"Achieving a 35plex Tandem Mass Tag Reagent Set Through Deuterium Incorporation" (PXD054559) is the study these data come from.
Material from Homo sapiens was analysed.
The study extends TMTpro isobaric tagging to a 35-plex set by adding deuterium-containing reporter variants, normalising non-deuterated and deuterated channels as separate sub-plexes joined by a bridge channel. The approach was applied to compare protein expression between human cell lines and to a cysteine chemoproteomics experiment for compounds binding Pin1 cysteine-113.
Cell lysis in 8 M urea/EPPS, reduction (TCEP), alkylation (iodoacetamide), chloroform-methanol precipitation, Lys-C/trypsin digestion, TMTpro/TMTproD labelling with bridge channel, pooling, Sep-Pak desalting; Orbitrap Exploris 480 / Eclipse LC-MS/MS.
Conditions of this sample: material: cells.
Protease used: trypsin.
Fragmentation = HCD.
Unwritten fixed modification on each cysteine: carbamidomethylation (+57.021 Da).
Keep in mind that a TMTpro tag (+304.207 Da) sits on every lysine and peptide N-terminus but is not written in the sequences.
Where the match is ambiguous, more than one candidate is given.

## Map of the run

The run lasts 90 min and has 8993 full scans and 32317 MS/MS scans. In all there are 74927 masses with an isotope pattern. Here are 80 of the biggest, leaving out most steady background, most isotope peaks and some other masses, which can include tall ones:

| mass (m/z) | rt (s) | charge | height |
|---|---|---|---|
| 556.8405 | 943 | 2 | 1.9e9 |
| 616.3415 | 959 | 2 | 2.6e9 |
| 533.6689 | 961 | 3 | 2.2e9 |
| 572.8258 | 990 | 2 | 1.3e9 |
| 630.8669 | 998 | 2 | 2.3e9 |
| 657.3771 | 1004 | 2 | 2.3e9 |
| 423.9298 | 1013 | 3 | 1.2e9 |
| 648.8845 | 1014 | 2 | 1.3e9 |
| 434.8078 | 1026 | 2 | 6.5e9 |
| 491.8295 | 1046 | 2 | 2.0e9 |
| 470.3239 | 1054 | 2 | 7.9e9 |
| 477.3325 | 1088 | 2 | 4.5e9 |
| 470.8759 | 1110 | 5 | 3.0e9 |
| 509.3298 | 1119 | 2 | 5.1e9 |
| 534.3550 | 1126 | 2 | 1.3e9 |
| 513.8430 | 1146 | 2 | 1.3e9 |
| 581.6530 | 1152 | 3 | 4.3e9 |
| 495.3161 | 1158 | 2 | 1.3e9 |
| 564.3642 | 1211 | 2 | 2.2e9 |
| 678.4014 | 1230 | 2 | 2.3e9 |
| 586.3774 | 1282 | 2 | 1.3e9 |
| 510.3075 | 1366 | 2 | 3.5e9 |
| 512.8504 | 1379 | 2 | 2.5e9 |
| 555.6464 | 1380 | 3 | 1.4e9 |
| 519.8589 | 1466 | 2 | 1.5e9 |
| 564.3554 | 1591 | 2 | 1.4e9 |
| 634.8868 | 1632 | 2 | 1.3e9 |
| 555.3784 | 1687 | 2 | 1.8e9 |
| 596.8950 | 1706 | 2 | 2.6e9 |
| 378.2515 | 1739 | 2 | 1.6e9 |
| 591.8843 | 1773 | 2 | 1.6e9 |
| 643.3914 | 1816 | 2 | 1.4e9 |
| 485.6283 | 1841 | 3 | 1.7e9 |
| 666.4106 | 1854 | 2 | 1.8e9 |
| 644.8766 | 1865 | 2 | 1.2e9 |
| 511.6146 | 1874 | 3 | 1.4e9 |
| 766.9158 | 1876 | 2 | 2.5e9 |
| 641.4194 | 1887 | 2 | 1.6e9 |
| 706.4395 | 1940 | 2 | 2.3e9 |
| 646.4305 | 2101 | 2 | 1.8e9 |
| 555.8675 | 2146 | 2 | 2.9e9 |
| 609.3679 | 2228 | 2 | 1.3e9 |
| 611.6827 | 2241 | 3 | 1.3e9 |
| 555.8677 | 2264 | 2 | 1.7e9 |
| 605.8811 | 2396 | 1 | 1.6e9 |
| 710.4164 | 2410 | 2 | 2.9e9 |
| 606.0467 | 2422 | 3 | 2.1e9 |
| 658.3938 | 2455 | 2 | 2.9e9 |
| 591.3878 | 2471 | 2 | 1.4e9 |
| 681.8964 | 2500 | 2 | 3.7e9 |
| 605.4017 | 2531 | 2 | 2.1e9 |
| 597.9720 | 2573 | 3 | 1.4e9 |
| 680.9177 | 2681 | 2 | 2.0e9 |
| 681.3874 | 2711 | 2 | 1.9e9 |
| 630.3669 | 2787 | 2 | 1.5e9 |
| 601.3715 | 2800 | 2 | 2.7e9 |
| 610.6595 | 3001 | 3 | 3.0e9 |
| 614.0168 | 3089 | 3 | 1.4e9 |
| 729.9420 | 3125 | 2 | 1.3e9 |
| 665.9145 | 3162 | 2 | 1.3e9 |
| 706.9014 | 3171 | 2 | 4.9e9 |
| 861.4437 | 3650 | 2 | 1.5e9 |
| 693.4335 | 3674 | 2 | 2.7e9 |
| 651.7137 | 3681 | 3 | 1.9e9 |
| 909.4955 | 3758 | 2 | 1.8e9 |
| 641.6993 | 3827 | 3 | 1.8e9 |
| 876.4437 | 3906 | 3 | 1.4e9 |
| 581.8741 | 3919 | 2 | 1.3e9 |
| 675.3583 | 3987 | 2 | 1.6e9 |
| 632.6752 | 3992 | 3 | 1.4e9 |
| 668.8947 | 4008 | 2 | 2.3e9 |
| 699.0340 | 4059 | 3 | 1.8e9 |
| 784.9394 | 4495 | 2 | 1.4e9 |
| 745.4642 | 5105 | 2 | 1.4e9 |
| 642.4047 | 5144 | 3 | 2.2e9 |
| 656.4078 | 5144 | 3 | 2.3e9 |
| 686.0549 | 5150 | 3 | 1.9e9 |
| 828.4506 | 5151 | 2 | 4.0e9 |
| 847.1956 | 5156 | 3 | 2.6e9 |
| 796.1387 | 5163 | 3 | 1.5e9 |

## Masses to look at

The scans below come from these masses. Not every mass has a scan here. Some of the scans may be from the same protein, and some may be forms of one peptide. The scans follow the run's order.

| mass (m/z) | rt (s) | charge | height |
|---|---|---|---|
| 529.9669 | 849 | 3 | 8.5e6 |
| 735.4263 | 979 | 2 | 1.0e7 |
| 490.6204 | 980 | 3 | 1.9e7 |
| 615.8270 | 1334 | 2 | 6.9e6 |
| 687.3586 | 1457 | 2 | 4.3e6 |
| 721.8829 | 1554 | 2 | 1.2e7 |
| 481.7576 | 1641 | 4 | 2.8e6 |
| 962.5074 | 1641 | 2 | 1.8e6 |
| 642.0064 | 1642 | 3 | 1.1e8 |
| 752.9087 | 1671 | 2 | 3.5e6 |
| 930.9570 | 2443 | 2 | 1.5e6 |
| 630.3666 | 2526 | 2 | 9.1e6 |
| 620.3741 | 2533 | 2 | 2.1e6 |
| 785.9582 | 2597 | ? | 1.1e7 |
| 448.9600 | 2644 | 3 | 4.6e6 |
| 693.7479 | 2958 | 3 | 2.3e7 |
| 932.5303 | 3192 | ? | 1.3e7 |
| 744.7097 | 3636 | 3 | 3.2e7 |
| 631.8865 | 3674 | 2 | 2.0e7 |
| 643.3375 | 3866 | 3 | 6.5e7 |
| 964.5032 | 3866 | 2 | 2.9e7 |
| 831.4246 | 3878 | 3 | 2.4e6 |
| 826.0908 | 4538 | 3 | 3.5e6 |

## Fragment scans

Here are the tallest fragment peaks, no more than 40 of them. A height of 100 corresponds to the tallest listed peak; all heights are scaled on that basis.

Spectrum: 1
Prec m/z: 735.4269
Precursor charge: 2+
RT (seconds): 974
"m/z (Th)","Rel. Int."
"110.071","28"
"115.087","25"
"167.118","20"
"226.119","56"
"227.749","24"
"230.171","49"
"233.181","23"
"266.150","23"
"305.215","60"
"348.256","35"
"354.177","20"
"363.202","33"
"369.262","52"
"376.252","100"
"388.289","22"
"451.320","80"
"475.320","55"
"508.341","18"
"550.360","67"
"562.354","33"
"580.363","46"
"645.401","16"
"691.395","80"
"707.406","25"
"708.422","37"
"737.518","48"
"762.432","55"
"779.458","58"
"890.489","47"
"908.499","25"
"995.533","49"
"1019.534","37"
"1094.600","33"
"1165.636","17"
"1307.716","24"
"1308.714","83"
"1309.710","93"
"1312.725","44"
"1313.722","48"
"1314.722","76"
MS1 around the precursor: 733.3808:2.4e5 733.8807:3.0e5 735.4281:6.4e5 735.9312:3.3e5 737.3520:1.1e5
Best candidate: AVSEAQEK
Confidence in the match: 99%
Protein: Serine/threonine-protein kinase N1 (PKN1, Q16512)
Interpreted peaks: 451.320 = y1, 580.363 = y2, 708.422 = y3, 779.458 = y4, 908.499 = y5, 995.533 = y6, 1094.600 = y7, 376.252 = b1, 475.320 = b2, 562.354 = b3, 691.395 = b4, 762.432 = b5, 890.489 = b6, 1019.534 = b7, 348.256 = a1, 305.215 = whole tag

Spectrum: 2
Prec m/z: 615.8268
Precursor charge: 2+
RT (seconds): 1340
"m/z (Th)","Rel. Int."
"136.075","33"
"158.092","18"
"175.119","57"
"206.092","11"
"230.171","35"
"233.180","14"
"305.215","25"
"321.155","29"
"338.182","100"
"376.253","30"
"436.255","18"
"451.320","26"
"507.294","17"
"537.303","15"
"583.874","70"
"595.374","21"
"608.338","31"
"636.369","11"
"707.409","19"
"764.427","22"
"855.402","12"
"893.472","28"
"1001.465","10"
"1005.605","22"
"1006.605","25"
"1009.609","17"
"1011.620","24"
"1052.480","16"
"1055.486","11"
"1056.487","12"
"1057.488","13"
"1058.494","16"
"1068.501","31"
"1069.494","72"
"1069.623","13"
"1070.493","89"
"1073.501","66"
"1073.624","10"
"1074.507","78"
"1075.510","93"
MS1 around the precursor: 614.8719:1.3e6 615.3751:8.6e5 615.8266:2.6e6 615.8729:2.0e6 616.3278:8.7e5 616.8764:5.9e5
Best candidate: AMTVGEYR
Confidence in the match: 99%
Protein: Lysine-specific demethylase 4B (KDM4B, O94953) (or a close relative)
Interpreted peaks: 175.119 = y1, 338.182 = y2, 855.402 = y7, 376.253 = b1, 507.294 = b2, 608.338 = b3, 707.409 = b4, 764.427 = b5, 893.472 = b6, 158.092 = y1-17, 321.155 = y2-17, 136.075 = imm Y, 305.215 = whole tag

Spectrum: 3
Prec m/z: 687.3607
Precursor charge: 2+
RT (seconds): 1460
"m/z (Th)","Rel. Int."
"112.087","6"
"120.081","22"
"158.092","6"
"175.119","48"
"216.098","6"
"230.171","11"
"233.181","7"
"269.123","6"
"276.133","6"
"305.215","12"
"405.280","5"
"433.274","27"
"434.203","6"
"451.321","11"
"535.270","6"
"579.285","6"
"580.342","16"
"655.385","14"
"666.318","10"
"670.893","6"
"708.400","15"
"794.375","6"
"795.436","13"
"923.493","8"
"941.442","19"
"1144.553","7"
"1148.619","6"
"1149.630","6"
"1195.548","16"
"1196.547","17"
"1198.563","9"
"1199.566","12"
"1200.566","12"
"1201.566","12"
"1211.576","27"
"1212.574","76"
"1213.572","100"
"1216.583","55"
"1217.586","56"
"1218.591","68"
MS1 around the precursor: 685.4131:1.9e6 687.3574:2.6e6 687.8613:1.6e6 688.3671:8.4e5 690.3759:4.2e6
Best candidate: QFQSQFER
Confidence in the match: 99%
Protein: Phosphatidylinositol 4-kinase type 2-beta (PI4K2B, Q8TCG2)
Interpreted peaks: 175.119 = y1, 579.285 = y4, 666.318 = y5, 794.375 = y6, 941.442 = y7, 433.274 = b1, 580.342 = b2, 708.400 = b3, 795.436 = b4, 923.493 = b5, 158.092 = y1-17, 434.203 = y3-17, 405.280 = a1, 112.087 = imm R-17, 120.081 = imm F, 305.215 = whole tag

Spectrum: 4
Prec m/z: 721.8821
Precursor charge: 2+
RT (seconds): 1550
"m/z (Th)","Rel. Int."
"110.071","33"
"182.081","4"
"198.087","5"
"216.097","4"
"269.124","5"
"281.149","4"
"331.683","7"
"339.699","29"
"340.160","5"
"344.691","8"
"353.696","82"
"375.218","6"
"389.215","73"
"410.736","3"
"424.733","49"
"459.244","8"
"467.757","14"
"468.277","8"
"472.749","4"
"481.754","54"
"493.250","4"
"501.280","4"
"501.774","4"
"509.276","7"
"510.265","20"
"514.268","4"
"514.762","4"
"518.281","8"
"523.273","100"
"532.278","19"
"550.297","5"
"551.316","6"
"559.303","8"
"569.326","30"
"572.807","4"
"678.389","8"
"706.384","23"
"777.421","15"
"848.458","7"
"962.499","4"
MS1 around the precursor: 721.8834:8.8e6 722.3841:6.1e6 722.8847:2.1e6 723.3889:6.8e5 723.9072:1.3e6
Best candidate: YTHAANTVVY
Confidence in the match: 99%
Protein: WD repeat-containing protein 82 (WDR82, Q6UXN9)
Interpreted peaks: 182.081 = y1, 281.149 = y2, 468.277 = b1, 569.326 = b2, 706.384 = b3, 777.421 = b4, 848.458 = b5, 424.733 = b5(2+), 962.499 = b6, 481.754 = b6(2+), 532.278 = b7(2+), 551.316 = b2-18, 472.749 = b6-18(2+), 523.273 = b7-18(2+), 572.807 = b8-18(2+), 678.389 = a3, 198.087 = int(NT-18), 216.097 = int(NT), 110.071 = imm H

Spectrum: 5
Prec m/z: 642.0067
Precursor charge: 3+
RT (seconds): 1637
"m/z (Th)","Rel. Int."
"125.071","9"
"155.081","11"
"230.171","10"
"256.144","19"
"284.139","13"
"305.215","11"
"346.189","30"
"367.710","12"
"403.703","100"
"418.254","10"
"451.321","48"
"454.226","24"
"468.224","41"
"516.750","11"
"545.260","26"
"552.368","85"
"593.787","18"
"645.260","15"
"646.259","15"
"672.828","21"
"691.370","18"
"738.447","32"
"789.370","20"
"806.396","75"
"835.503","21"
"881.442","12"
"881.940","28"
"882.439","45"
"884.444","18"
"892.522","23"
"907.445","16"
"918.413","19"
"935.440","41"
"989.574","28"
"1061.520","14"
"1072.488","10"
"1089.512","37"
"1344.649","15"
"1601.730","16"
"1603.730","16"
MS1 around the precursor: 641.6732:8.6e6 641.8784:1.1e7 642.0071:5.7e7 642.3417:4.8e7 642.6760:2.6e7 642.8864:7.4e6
Best candidate: RDDDEPGPWTK
Confidence in the match: 99%
Protein: E3 ubiquitin-protein ligase UHRF1 (UHRF1, Q96T88)
Interpreted peaks: 451.321 = y1, 552.368 = y2, 738.447 = y3, 835.503 = y4, 418.254 = y4(2+), 892.522 = y5, 989.574 = y6, 691.370 = b3, 346.189 = b3(2+), 806.396 = b4, 403.703 = b4(2+), 935.440 = b5, 468.224 = b5(2+), 516.750 = b6(2+), 1089.512 = b7, 545.260 = b7(2+), 593.787 = b8(2+), 789.370 = b4-17, 918.413 = b5-17, 1072.488 = b7-17, 907.445 = a5, 1061.520 = a7, 155.081 = int(PG), 256.144 = int(PW-28), 284.139 = int(PW), 305.215 = whole tag

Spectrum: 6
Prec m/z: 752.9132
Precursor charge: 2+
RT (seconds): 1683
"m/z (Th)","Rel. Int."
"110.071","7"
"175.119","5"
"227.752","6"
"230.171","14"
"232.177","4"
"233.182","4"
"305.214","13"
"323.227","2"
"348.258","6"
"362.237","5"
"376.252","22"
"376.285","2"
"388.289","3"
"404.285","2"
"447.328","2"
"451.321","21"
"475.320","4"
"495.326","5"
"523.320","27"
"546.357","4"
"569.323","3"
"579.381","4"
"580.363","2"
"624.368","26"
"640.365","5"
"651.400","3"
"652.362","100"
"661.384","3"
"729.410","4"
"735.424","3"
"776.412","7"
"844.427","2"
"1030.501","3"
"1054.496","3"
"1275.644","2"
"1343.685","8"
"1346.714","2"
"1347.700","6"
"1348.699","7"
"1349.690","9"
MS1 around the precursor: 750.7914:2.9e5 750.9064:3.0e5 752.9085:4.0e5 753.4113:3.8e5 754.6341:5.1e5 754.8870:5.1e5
Best candidate: GIADDYDK
Confidence in the match: 99%
Protein: Eukaryotic translation initiation factor 1b (EIF1B, O60739) (or a close relative)
Interpreted peaks: 451.321 = y1, 729.410 = y3, 1030.501 = y6, 362.237 = b1, 475.320 = b2, 546.357 = b3, 661.384 = b4, 776.412 = b5, 1054.496 = b7, 447.328 = a2, 305.214 = whole tag

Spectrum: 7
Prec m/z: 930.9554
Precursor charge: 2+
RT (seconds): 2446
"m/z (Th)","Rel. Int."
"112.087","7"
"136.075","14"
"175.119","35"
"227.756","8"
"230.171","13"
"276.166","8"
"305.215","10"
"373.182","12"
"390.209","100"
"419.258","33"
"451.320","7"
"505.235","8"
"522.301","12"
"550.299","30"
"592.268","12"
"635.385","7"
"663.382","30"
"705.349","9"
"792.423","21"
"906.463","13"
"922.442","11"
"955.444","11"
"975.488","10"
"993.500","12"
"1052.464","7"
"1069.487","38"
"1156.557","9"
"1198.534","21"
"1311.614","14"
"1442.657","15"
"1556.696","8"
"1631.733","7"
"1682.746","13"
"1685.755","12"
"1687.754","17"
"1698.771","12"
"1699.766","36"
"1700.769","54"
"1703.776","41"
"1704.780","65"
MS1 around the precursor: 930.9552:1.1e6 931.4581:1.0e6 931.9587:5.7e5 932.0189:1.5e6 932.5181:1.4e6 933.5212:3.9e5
Best candidate: NMIENSYLSDNTR
Confidence in the match: 99%
Protein: Rho GTPase-activating protein 5 (ARHGAP5, Q13017)
Interpreted peaks: 175.119 = y1, 276.166 = y2, 390.209 = y3, 505.235 = y4, 592.268 = y5, 705.349 = y6, 955.444 = y8, 1069.487 = y9, 1198.534 = y10, 1311.614 = y11, 1442.657 = y12, 419.258 = b1, 550.299 = b2, 663.382 = b3, 792.423 = b4, 906.463 = b5, 993.500 = b6, 1156.557 = b7, 373.182 = y3-17, 1052.464 = y9-17, 975.488 = b6-18, 522.301 = a2, 635.385 = a3, 922.442 = precursor-17(2+), 112.087 = imm R-17, 136.075 = imm Y, 305.215 = whole tag

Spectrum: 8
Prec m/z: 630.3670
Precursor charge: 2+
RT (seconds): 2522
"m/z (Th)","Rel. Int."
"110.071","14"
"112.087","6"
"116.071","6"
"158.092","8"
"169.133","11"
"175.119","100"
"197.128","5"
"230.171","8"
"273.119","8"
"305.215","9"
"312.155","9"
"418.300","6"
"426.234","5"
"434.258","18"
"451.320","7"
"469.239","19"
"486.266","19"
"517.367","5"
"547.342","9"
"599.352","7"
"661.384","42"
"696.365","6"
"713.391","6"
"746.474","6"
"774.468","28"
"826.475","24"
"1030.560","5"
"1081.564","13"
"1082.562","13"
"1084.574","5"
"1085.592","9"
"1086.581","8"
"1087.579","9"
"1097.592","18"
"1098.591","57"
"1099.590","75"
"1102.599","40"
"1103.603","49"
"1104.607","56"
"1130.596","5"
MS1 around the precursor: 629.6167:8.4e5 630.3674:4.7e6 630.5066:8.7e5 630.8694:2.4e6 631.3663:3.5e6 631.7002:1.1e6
Best candidate: ELNLPVDR
Confidence in the match: 99%
Protein: DNA polymerase subunit gamma-1 (POLG, P54098)
Interpreted peaks: 175.119 = y1, 486.266 = y4, 599.352 = y5, 713.391 = y6, 826.475 = y7, 434.258 = b1, 547.342 = b2, 661.384 = b3, 774.468 = b4, 158.092 = y1-17, 273.119 = y2-17, 469.239 = y4-17, 696.365 = y6-17, 746.474 = a4, 312.155 = int(PVD), 112.087 = imm R-17, 305.215 = whole tag

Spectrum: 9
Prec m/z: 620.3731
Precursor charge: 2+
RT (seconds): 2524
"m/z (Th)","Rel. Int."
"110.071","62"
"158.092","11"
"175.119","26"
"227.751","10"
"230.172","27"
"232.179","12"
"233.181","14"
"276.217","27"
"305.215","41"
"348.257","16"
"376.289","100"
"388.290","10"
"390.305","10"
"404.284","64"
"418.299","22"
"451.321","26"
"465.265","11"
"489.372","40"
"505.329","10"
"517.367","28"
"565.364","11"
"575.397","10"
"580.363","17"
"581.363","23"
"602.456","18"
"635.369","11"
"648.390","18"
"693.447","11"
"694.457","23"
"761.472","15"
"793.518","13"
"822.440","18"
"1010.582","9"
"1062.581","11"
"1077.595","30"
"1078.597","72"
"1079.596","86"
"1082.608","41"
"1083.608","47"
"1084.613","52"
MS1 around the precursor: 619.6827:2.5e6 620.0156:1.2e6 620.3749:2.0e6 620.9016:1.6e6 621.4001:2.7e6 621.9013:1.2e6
Best candidate: LYLVSQGR
Confidence in the match: 90%
Protein: Focadhesin (FOCAD, Q5VW36)
Interpreted peaks: 175.119 = y1, 822.440 = y7, 418.299 = b1, 581.363 = b2, 694.457 = b3, 793.518 = b4, 158.092 = y1-17, 390.305 = a1, 305.215 = whole tag

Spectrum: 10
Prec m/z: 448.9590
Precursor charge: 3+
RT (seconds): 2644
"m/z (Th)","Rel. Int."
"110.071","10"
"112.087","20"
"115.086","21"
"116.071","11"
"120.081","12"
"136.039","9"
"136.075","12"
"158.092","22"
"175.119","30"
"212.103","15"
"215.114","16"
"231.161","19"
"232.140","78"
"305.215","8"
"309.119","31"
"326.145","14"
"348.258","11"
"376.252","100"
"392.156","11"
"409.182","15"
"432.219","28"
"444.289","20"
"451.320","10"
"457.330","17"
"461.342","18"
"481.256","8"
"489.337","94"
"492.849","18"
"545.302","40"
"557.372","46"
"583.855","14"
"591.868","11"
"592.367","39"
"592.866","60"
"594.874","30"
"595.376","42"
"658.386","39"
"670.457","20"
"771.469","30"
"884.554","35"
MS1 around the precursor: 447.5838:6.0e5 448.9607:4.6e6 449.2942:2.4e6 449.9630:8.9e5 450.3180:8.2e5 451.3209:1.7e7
Best candidate: RIILLAEGR
Confidence in the match: 99%
Protein: Adenosylhomocysteinase (AHCY, P23526)
Interpreted peaks: 175.119 = y1, 232.140 = y2, 432.219 = y4, 545.302 = y5, 658.386 = y6, 771.469 = y7, 884.554 = y8, 231.161 = b1(2+), 457.330 = b5(2+), 492.849 = b6(2+), 557.372 = b7(2+), 158.092 = y1-17, 215.114 = y2-17, 670.457 = b3-17, 112.087 = imm R-17, 305.215 = whole tag

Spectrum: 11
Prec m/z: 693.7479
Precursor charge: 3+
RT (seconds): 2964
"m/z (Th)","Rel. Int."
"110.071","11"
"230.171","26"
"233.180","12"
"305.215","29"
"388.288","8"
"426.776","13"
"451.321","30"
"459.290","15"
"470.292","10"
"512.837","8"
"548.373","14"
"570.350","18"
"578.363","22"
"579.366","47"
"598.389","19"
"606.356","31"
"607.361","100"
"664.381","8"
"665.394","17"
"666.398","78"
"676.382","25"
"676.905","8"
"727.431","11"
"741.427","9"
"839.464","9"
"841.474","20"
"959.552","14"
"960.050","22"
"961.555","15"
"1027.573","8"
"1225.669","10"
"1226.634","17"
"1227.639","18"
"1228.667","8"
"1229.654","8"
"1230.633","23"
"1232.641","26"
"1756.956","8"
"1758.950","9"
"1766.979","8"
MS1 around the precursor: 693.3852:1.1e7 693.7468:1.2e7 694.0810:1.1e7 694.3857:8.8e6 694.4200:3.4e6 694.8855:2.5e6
Best candidate: KDSLSVNEFK
Confidence in the match: 99%
Protein: Protein S100-A13 (S100A13, Q99584)
Interpreted peaks: 451.321 = y1, 598.389 = y2, 727.431 = y3, 841.474 = y4, 1027.573 = y6, 426.776 = b2(2+), 470.292 = b3(2+), 570.350 = b5(2+), 676.905 = b7(2+), 741.427 = b8(2+), 305.215 = whole tag

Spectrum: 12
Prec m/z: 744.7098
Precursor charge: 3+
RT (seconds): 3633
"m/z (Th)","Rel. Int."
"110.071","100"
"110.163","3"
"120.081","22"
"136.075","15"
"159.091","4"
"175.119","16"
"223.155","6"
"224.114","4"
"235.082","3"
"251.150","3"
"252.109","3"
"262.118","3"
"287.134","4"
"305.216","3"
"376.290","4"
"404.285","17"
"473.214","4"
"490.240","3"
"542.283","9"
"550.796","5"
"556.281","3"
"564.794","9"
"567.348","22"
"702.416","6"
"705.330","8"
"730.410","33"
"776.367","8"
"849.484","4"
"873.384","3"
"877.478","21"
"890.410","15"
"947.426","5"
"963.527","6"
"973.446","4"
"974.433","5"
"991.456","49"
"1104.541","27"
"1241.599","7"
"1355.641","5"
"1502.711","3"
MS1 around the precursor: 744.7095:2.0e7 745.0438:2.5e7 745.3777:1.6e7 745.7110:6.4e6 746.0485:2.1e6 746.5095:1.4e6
Best candidate: VYYFNHITNASQWER
Confidence in the match: 99%
Protein: Peptidyl-prolyl cis-trans isomerase NIMA-interacting 1 (PIN1, Q13526)
Interpreted peaks: 175.119 = y1, 490.240 = y3, 705.330 = y5, 776.367 = y6, 890.410 = y7, 991.456 = y8, 1104.541 = y9, 1241.599 = y10, 1355.641 = y11, 1502.711 = y12, 404.285 = b1, 567.348 = b2, 730.410 = b3, 877.478 = b4, 564.794 = b6(2+), 287.134 = y2-17, 473.214 = y3-17, 873.384 = y7-17, 973.446 = y8-18, 974.433 = y8-17, 556.281 = b6-17(2+), 376.290 = a1, 702.416 = a3, 849.484 = a4, 223.155 = int(HI-28), 224.114 = int(NH-28), 251.150 = int(HI), 252.109 = int(NH), 262.118 = int(FN), 110.071 = imm H, 120.081 = imm F, 136.075 = imm Y, 159.091 = imm W, 305.216 = whole tag

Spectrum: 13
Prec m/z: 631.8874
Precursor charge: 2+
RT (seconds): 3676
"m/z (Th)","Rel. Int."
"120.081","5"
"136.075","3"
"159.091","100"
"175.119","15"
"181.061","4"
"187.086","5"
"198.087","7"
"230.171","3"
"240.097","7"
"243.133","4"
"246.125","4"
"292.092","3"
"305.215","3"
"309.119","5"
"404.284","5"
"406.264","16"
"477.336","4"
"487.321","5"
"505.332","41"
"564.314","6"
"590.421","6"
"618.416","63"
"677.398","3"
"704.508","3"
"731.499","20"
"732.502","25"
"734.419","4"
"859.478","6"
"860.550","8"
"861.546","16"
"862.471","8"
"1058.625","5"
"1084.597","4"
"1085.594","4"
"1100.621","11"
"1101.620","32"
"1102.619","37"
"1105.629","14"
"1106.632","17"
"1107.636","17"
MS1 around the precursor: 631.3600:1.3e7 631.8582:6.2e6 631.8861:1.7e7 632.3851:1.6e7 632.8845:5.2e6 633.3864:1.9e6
Best candidate: VCIGQILR
Confidence in the match: 90%
Protein: Focadhesin (FOCAD, Q5VW36)
Interpreted peaks: 175.119 = y1, 859.478 = y7, 404.284 = b1, 564.314 = b2, 677.398 = b3, 734.419 = b4, 862.471 = b5, 305.215 = whole tag

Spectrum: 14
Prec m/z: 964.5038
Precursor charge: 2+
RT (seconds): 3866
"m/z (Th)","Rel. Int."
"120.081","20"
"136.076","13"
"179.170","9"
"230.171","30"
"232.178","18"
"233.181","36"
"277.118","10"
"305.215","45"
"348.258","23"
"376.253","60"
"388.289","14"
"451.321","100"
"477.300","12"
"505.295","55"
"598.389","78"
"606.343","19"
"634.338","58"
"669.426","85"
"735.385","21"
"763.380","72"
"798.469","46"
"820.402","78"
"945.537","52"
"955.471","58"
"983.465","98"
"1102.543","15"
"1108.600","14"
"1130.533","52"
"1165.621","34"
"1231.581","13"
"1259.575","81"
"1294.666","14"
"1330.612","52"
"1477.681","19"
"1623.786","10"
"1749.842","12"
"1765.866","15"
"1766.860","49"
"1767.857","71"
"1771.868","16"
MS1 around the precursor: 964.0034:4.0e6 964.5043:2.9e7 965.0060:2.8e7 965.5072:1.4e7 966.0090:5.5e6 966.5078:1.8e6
Best candidate: AEEEGYFEAFK
Confidence in the match: 99%
Protein: Hsp90 co-chaperone Cdc37-like 1 (CDC37L1, Q7L3B6)
Interpreted peaks: 451.321 = y1, 598.389 = y2, 669.426 = y3, 798.469 = y4, 945.537 = y5, 1108.600 = y6, 1165.621 = y7, 1294.666 = y8, 376.253 = b1, 505.295 = b2, 634.338 = b3, 763.380 = b4, 820.402 = b5, 983.465 = b6, 1130.533 = b7, 1259.575 = b8, 1330.612 = b9, 1477.681 = b10, 348.258 = a1, 477.300 = a2, 606.343 = a3, 735.385 = a4, 955.471 = a6, 1102.543 = a7, 1231.581 = a8, 277.118 = int(FE), 120.081 = imm F, 136.076 = imm Y, 305.215 = whole tag

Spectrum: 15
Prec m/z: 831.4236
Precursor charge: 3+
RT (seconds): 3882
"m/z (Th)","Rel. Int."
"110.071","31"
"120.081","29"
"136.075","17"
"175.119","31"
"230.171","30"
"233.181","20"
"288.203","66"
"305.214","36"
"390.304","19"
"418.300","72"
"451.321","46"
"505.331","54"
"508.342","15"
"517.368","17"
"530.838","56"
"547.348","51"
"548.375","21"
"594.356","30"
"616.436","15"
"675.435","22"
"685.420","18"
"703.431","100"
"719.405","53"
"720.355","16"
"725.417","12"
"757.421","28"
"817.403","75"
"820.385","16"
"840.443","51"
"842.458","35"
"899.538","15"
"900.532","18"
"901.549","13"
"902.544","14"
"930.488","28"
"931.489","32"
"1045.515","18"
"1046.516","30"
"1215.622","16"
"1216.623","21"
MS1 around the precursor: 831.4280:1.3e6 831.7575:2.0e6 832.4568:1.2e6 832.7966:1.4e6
Best candidate: LSPTPSM(+15.99)QDGLDLPSETDLR
Confidence in the match: 99%
Protein: Cyclin-L1 (CCNL1, Q9UK58)
Interpreted peaks: 175.119 = y1, 288.203 = y2, 720.355 = y6, 817.403 = y7, 930.488 = y8, 1045.515 = y9, 1215.622 = y11, 418.300 = b1, 505.331 = b2, 703.431 = b4, 685.420 = b4-18, 390.304 = a1, 675.435 = a4, 305.214 = whole tag, 931.489 = y8 M+1, 1216.623 = y11 M+1

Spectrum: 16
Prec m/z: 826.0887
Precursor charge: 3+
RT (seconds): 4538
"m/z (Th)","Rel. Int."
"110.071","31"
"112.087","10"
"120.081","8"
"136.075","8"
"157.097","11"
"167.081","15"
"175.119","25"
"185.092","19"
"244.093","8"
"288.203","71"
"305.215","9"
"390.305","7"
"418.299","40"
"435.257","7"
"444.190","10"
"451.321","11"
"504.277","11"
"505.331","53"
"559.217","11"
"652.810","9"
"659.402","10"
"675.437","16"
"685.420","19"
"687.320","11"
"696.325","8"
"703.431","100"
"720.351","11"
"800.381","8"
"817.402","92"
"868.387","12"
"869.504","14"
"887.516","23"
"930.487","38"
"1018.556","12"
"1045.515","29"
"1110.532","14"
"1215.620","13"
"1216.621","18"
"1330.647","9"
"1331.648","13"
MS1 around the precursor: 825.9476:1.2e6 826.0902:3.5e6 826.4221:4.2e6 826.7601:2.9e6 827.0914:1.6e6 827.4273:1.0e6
Relative to scan 15, this peptide measures about 16.00 Da lighter. Shared peaks include scan 15's b4, y1, y2, y6, y7, y8, y9 and y11.
Best candidate: LSPTPSMQDGLDLPSETDLR
Confidence in the match: 99%
Protein: Cyclin-L1 (CCNL1, Q9UK58)
Interpreted peaks: 175.119 = y1, 288.203 = y2, 504.277 = y4, 720.351 = y6, 817.402 = y7, 930.487 = y8, 1045.515 = y9, 1215.620 = y11, 1330.647 = y12, 418.299 = b1, 505.331 = b2, 703.431 = b4, 887.516 = b6, 1018.556 = b7, 800.381 = y7-17, 685.420 = b4-18, 869.504 = b6-18, 390.305 = a1, 675.437 = a4, 157.097 = int(SP-28), 167.081 = int(SP-18), 185.092 = int(SP), 244.093 = int(QD), 444.190 = int(PSMQ), 559.217 = int(PSMQD), 112.087 = imm R-17, 305.215 = whole tag, 1216.621 = y11 M+1, 1331.648 = y12 M+1

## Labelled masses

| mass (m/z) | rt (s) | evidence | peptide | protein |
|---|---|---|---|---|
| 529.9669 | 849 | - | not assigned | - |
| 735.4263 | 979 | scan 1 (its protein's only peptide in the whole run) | AVSEAQEK | PKN1 (rests on one peptide) |
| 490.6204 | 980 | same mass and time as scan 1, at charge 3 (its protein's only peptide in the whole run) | AVSEAQEK | PKN1 (rests on one peptide) |
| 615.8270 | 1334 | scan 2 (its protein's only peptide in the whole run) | AMTVGEYR | KDM4B (or a close relative) (rests on one peptide) |
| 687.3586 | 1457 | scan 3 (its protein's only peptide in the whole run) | QFQSQFER | PI4K2B (rests on one peptide) |
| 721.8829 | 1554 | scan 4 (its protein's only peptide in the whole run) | YTHAANTVVY | WDR82 (rests on one peptide) |
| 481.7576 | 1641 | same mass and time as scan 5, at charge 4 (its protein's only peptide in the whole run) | RDDDEPGPWTK | UHRF1 (rests on one peptide) |
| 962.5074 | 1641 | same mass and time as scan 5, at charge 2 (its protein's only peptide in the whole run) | RDDDEPGPWTK | UHRF1 (rests on one peptide) |
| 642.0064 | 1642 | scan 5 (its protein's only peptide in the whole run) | RDDDEPGPWTK | UHRF1 (rests on one peptide) |
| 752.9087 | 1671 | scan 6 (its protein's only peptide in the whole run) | GIADDYDK | EIF1B (or a close relative) (rests on one peptide) |
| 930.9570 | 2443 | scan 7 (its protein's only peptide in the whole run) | NMIENSYLSDNTR | ARHGAP5 (rests on one peptide) |
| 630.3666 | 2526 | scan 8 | ELNLPVDR | POLG |
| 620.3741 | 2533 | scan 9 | LYLVSQGR | FOCAD |
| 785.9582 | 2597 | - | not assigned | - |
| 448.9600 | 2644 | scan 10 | RIILLAEGR | AHCY |
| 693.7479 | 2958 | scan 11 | KDSLSVNEFK | S100A13 |
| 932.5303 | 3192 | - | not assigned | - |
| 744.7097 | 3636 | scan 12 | VYYFNHITNASQWER | PIN1 |
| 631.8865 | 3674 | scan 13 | VCIGQILR | FOCAD |
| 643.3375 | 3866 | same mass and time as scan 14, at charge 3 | AEEEGYFEAFK | CDC37L1 |
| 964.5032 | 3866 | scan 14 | AEEEGYFEAFK | CDC37L1 |
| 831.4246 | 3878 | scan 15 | LSPTPSM(+15.99)QDGLDLPSETDLR | CCNL1 |
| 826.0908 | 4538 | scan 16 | LSPTPSMQDGLDLPSETDLR | CCNL1 |

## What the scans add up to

- Scans 9 and 13: 2 peptides of Focadhesin (FOCAD, Q5VW36). These scans cover residues 521-528 and 1587-1594 of its 1801 residues.